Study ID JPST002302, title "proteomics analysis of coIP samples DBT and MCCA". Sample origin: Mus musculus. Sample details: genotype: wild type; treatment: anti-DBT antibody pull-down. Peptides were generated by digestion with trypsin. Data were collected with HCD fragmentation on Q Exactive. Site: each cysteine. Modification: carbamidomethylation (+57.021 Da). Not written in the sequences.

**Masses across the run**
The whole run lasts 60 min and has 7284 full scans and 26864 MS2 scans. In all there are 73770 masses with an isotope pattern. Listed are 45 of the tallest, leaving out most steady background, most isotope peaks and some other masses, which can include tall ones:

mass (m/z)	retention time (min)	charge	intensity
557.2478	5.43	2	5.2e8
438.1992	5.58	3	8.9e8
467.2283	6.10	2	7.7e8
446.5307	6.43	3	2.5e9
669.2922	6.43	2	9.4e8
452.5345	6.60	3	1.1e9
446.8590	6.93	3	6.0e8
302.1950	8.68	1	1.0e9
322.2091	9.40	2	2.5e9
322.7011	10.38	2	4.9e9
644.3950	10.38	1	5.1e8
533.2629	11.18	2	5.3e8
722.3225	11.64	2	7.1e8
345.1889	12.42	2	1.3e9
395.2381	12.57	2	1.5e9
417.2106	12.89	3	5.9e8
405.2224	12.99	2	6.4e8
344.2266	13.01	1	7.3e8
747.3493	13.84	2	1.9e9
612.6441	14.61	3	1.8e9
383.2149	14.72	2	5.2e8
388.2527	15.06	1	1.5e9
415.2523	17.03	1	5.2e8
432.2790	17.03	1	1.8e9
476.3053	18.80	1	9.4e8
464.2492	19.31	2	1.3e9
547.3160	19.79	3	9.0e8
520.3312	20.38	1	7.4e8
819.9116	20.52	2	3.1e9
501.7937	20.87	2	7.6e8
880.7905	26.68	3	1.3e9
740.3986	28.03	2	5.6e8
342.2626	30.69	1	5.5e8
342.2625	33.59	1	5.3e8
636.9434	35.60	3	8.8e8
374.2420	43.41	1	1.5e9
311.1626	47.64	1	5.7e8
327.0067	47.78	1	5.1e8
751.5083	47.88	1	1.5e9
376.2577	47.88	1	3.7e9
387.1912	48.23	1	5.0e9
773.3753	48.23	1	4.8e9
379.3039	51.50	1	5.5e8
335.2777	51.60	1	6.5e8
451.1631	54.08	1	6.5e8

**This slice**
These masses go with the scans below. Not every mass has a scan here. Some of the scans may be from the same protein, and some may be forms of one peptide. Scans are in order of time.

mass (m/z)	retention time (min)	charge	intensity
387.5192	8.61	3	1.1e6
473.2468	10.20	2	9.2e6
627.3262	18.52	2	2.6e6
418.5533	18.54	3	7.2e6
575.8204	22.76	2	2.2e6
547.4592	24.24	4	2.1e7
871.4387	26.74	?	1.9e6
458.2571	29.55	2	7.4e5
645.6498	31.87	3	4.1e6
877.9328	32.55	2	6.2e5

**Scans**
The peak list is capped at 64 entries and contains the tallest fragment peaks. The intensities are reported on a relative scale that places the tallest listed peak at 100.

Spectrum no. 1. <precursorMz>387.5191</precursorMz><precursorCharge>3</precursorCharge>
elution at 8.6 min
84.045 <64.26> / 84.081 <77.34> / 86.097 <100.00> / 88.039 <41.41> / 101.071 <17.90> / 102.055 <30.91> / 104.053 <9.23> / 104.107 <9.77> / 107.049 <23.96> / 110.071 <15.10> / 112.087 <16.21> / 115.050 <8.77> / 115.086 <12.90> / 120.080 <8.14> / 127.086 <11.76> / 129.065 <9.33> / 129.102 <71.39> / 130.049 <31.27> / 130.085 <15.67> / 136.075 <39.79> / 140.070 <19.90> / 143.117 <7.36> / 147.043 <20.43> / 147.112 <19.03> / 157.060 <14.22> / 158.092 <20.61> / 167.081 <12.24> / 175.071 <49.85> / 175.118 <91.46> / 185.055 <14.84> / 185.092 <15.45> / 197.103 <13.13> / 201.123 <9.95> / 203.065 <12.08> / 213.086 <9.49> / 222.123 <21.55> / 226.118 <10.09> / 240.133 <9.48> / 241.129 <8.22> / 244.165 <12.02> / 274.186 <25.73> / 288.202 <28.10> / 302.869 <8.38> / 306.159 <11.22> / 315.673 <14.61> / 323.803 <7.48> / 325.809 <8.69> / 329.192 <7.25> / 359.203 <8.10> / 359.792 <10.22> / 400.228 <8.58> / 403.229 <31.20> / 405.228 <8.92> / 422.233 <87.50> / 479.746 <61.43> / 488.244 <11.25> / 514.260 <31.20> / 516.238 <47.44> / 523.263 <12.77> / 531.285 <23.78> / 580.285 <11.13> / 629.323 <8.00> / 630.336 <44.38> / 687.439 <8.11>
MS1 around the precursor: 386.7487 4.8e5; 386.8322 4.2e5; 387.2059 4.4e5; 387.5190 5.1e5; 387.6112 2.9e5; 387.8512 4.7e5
Peptide: DSDGRPQVMR
Posterior probability: 99%
From: Tenascin XB (Tnxb, A0A5F8MPH8)
What each peak is: y1 at 175.118, y7²⁺ at 422.233, imm(Q-NH3) at 84.045, y8²⁺ at 479.746, a2 at 175.071, y5 at 630.336, a1 at 88.039, y9-H2O²⁺ at 514.260, y1-NH3 at 158.092, imm(Q) at 101.071, imm(R-NH3) at 112.087, b2-H2O at 185.055, y5²⁺ at 315.673, y9²⁺ at 523.263, b2 at 203.065, y2 at 306.159, imm(M) at 104.053, y3 at 405.228

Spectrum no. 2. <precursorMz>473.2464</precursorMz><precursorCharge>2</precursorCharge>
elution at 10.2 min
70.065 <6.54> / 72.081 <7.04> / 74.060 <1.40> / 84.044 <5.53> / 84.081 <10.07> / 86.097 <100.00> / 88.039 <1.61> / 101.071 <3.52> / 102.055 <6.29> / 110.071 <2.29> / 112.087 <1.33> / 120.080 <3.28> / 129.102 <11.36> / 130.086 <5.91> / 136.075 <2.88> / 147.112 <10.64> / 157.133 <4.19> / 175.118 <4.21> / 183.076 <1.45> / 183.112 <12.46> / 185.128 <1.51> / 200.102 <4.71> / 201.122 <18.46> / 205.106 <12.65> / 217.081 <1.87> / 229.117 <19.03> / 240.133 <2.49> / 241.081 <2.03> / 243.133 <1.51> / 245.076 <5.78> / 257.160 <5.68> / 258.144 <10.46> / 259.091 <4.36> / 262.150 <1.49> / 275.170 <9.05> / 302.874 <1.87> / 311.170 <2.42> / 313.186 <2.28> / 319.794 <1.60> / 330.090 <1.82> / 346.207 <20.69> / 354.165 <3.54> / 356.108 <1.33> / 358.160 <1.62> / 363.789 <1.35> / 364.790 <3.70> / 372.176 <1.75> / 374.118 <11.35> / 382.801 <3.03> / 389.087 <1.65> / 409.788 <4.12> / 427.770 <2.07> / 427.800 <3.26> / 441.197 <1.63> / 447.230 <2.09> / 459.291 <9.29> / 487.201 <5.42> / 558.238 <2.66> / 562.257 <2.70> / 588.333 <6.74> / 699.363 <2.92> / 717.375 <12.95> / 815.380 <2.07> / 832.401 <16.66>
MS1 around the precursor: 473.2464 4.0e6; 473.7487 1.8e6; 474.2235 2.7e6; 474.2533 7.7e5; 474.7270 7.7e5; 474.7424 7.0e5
Peptide: LDEEIAQK
Posterior probability: 99%
From: Myosin-11 (Myh11, O08638)
What each peak is: imm(L/I) at 86.097, y3 at 346.207, b2 at 229.117, a2 at 201.122, y7 at 832.401, y6 at 717.375, y1-H2O at 129.102, DEE internal at 374.118, y1 at 147.112, y2-NH3 at 258.144, imm(K-NH3) at 84.081, y4 at 459.291, y2 at 275.170, y5 at 588.333, imm(E) at 102.055, y1-NH3 at 130.086, DE internal at 245.076, y2-H2O at 257.160, imm(E-H2O) at 84.044, b4 at 487.201, AQ internal at 200.102, EE internal at 259.091, IA-CO internal at 157.133, EEI-H2O internal at 354.165, imm(Q) at 101.071, y6-H2O at 699.363, IAQ internal at 313.186, y7-NH3 at 815.380, EE-H2O internal at 241.081, DE-CO internal at 217.081, EEI internal at 372.176, b3 at 358.160, imm(D) at 88.039, EI internal at 243.133, IA internal at 185.128, DEE-H2O internal at 356.108

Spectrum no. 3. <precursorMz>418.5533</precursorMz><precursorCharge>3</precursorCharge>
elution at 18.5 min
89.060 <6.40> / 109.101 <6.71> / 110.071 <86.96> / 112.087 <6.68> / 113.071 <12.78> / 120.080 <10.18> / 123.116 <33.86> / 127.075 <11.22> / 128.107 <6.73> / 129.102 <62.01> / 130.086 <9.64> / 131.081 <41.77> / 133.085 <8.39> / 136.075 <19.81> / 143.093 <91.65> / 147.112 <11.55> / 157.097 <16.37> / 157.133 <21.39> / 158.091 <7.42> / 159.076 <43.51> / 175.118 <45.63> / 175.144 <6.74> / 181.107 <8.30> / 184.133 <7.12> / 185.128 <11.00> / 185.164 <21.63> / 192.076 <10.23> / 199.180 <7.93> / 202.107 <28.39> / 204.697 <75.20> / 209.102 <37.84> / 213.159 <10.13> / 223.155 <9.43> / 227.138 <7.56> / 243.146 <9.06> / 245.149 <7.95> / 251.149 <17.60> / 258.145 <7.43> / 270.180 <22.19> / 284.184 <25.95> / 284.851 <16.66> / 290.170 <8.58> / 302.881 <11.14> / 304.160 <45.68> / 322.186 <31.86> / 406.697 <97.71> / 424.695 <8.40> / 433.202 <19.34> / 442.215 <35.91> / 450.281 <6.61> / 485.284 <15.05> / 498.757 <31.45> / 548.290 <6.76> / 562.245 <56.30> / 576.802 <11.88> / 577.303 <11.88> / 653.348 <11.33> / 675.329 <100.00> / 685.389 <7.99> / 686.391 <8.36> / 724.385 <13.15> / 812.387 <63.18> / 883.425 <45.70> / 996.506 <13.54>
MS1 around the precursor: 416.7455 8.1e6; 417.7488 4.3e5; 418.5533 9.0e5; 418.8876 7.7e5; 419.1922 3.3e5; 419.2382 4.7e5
Peptide: TGVLAHLEEER
Posterior probability: 99%
From: Myosin-11 (Myh11, O08638)
What each peak is: y5 at 675.329, y6²⁺ at 406.697, imm(H) at 110.071, y6 at 812.387, GV-CO internal at 129.102, y4 at 562.245, y7 at 883.425, y2 at 304.160, y1 at 175.118, b2 at 159.076, a2 at 131.081, AH internal at 209.102, y7²⁺ at 442.215, LAH internal at 322.186, y8²⁺ at 498.757, GVL internal at 270.180, VL-CO internal at 185.164, LA-CO internal at 157.133, y3 at 433.202, HL internal at 251.149, GV internal at 157.097, y8 at 996.506, y10²⁺ at 576.802, y10²⁺ isotope at 577.303, LA internal at 185.128, VL internal at 213.159, HL-CO internal at 223.155, AH-CO internal at 181.107, b3 at 258.145, y1-NH3 at 158.091, y9²⁺ at 548.290, imm(R-NH3) at 112.087

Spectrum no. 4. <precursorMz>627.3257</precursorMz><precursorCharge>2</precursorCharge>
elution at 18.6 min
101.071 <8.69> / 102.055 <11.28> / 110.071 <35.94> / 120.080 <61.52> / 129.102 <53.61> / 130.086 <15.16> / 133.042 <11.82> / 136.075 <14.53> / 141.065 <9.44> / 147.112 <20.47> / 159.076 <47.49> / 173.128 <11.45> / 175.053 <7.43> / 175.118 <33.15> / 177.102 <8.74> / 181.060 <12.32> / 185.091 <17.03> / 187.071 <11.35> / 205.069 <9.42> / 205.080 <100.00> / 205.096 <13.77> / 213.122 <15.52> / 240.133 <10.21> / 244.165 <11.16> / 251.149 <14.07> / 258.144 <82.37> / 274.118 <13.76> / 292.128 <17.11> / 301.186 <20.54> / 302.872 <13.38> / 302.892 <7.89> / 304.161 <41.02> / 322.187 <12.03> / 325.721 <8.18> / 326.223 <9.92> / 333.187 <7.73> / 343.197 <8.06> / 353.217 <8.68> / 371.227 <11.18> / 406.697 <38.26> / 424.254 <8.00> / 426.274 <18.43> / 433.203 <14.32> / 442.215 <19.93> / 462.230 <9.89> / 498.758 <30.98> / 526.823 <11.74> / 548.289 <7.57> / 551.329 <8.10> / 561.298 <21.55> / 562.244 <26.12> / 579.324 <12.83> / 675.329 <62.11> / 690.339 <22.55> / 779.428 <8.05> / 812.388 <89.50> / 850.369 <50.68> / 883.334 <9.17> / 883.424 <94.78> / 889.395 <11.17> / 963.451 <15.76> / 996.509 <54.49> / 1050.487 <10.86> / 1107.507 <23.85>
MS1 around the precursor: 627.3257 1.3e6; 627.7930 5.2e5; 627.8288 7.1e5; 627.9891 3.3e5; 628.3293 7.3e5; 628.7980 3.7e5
The same neutral mass as scan 3, at another charge and at about the same time. Recurring here: that scan's y5, y6, y6²⁺, y7, y7²⁺, y8, y8²⁺ and y9²⁺.
Peptide: TGVLAHLEEER
Posterior probability: 99%
From: Myosin-11 (Myh11, O08638)
What each peak is: y7 at 883.424, y6 at 812.388, b3 at 258.144, y5 at 675.329, y8 at 996.509, b2 at 159.076, y2 at 304.161, y6²⁺ at 406.697, imm(H) at 110.071, y1 at 175.118, y8²⁺ at 498.758, y4 at 562.244, y7²⁺ at 442.215, y3 at 433.203, HL internal at 251.149, b6 at 579.324, LAH internal at 322.187, imm(E) at 102.055, b4 at 371.227, b3-H2O at 240.133, b2-H2O at 141.065, b4-H2O at 353.217, a6 at 551.329, b5-H2O at 424.254, y9²⁺ at 548.289
Likely interfering peptide: FGSLCEVETGR [z=2] - b2 at 205.096, b3 at 292.128, y3 at 333.187, y4 at 462.230, y5 at 561.298, y6 at 690.339, y7 at 850.369, y8 at 963.451, y9 at 1050.487, y10 at 1107.507

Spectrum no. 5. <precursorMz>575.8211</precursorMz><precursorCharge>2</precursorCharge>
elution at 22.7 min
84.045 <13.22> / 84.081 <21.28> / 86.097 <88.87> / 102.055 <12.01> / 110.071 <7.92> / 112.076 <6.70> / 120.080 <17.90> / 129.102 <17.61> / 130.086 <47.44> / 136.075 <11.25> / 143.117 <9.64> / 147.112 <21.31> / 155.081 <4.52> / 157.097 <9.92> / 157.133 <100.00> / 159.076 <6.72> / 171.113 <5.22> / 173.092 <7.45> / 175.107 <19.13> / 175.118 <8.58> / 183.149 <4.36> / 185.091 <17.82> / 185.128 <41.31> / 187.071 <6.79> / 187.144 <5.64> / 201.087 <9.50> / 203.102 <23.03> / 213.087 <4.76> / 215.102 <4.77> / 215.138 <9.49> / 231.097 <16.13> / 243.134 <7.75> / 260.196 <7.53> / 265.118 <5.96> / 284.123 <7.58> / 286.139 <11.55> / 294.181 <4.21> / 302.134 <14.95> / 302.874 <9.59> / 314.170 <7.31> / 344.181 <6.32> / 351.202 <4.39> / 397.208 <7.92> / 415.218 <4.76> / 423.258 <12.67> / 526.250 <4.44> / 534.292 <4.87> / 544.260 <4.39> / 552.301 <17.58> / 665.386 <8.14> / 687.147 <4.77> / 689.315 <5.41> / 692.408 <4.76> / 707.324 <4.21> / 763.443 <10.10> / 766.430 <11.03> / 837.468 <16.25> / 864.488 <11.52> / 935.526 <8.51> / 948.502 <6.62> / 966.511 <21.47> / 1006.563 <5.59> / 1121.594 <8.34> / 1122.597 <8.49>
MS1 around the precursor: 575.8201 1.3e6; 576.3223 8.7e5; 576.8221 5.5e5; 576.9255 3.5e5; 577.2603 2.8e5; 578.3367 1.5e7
Peptide: ALEATIEYIK
Posterior probability: 99%
From: Talin-2 (Tln2, Q71LX4)
What each peak is: a2 at 157.133, imm(L/I) at 86.097, y1-NH3 at 130.086, b2 at 185.128, y8 at 966.511, y1 at 147.112, imm(K-NH3) at 84.081, y1-H2O at 129.102, y4 at 552.301, y7 at 837.468, EAT internal at 302.134, imm(E-H2O) at 84.045, y3 at 423.258, imm(E) at 102.055, imm(Y) at 136.075, y6 at 766.430, EA internal at 201.087, TI internal at 215.138, y5 at 665.386, LE internal at 243.134, EAT-H2O internal at 284.123, y2 at 260.196, AT internal at 173.092, b3 at 314.170, y8-H2O at 948.502, TIE internal at 344.181, TI-CO internal at 187.144, y4-H2O at 534.292, LEAT internal at 415.218, AT-H2O internal at 155.081

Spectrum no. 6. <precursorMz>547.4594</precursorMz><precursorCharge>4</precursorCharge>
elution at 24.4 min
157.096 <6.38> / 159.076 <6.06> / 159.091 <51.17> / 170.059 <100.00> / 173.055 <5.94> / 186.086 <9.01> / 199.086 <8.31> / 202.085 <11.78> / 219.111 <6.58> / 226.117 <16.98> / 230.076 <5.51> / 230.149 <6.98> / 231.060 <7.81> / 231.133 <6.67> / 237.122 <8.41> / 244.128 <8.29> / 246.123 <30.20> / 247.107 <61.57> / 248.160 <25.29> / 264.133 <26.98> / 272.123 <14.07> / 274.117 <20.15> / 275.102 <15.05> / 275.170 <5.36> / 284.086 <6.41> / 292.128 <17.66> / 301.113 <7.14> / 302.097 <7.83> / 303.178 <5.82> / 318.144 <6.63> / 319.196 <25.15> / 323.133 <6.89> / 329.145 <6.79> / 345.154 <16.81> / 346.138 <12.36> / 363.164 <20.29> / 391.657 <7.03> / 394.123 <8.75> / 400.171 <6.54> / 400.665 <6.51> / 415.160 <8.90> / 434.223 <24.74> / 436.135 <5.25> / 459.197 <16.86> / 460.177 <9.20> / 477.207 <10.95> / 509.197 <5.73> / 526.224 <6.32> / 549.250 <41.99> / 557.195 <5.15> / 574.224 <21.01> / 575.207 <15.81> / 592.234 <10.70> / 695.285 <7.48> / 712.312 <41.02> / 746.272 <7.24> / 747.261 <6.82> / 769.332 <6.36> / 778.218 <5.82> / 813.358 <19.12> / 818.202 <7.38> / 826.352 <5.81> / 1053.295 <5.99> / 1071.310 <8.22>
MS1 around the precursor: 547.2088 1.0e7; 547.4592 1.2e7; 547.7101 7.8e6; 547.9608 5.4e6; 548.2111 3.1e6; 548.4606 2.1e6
Peptide: unidentified

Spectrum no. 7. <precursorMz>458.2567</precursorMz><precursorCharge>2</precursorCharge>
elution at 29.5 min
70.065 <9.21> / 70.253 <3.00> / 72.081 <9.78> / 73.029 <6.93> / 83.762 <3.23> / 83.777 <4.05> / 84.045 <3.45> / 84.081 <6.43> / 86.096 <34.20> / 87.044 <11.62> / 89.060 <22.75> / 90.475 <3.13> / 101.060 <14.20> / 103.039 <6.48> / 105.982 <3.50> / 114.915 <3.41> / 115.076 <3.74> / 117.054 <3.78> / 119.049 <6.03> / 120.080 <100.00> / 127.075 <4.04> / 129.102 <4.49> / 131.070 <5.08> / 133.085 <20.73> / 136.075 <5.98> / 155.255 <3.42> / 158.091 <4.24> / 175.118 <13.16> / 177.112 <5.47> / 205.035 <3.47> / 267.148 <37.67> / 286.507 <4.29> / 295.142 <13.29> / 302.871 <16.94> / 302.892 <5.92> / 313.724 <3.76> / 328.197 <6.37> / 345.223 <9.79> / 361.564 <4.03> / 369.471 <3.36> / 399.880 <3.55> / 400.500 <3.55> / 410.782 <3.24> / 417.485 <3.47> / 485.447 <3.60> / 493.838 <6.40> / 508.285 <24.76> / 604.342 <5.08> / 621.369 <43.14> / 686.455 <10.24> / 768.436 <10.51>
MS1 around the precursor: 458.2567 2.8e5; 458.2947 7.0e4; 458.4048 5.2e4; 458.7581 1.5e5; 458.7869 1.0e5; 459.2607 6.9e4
Peptide: FFLYGLR
Posterior probability: 99%
From: Tenascin XB (Tnxb, A0A5F8MPH8)
What each peak is: imm(F) at 120.080, y5 at 621.369, a2 at 267.148, imm(L/I) at 86.096, y4 at 508.285, b2 at 295.142, y1 at 175.118, y6 at 768.436, y3 at 345.223, y3-NH3 at 328.197, imm(Y) at 136.075, y5-NH3 at 604.342, y1-NH3 at 158.091

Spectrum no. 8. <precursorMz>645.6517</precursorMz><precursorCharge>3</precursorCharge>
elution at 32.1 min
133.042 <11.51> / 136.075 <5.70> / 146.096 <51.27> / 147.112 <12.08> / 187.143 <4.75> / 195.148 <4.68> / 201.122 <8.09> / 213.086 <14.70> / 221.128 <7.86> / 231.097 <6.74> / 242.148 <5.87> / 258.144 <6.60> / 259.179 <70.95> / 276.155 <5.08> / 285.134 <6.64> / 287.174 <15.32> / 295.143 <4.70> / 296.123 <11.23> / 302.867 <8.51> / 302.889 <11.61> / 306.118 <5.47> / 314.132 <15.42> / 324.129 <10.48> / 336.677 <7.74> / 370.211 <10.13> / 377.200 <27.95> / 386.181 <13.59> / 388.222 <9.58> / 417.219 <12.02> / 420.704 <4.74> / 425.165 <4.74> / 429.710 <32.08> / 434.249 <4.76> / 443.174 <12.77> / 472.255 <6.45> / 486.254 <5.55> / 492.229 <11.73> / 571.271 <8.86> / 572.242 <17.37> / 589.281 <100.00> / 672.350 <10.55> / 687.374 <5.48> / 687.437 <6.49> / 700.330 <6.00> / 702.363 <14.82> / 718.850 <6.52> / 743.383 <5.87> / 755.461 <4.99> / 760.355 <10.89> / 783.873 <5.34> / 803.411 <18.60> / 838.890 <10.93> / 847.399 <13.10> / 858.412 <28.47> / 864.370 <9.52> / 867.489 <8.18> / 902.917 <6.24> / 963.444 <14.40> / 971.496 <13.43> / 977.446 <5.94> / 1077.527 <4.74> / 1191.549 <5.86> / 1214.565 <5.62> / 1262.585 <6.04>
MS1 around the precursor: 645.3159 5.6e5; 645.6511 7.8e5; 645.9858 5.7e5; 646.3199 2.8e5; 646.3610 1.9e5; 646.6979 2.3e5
Peptide: LQQELDDLVVDLDNQR with a sodium ion in place of a proton (+21.982 Da); the site is not settled
Posterior probability: 40%
From: Myosin-11 (Myh11, O08638), if the peptide is right
What each peak is: y14²⁺ at 847.399, y3 at 417.219, y14-NH3²⁺ at 838.890, y6 at 760.355, b3 at 370.211, b7 at 864.370, y12²⁺ at 718.850, y15-NH3²⁺ at 902.917, b8 at 977.446, b2 at 242.148

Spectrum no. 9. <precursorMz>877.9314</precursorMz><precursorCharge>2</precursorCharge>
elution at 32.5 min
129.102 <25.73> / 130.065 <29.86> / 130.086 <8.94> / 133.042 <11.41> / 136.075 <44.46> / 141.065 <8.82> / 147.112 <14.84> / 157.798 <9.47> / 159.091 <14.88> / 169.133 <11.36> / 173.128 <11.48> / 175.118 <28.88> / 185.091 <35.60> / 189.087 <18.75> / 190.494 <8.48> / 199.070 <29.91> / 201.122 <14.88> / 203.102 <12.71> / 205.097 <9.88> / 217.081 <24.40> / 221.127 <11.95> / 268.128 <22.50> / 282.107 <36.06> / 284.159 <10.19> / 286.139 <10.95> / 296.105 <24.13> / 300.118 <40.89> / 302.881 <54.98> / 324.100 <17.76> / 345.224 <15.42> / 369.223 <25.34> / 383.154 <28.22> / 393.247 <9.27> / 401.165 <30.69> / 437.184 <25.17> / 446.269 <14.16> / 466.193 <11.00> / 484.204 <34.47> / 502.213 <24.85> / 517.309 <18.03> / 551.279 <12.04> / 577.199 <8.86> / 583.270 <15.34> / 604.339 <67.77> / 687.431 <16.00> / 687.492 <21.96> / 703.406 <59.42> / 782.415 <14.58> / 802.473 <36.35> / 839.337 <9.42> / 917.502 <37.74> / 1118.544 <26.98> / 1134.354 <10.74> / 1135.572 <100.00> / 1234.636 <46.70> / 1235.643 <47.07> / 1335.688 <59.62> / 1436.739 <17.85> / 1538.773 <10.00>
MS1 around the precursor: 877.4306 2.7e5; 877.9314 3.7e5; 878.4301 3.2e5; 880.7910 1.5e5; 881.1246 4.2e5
Peptide: no confident match

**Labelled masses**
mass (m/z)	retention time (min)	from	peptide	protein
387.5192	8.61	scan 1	DSDGRPQVMR	Tnxb
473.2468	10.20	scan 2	LDEEIAQK	Myh11
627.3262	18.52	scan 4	TGVLAHLEEER	Myh11
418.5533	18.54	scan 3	TGVLAHLEEER	Myh11
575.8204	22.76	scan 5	ALEATIEYIK	Tln2
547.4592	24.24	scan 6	no label	-
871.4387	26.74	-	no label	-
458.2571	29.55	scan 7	FFLYGLR	Tnxb
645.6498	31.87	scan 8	LQQELDDLVVDLDNQR, carrying a sodium ion in place of a proton (+21.982 Da) at an undetermined site (only a guess)	Myh11, if the peptide is right
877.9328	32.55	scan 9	no label	-

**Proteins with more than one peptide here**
- Scans 1 and 7: 2 peptides of Tenascin XB (Tnxb, A0A5F8MPH8). These scans cover residues 2453-2462 and 3734-3740 of its 4356 residues.
- Scans 2, 3 and 4: 2 peptides of Myosin-11 (Myh11, O08638). These scans cover residues 772-782 and 1099-1106 of its 1972 residues. Scan 8 may belong here too.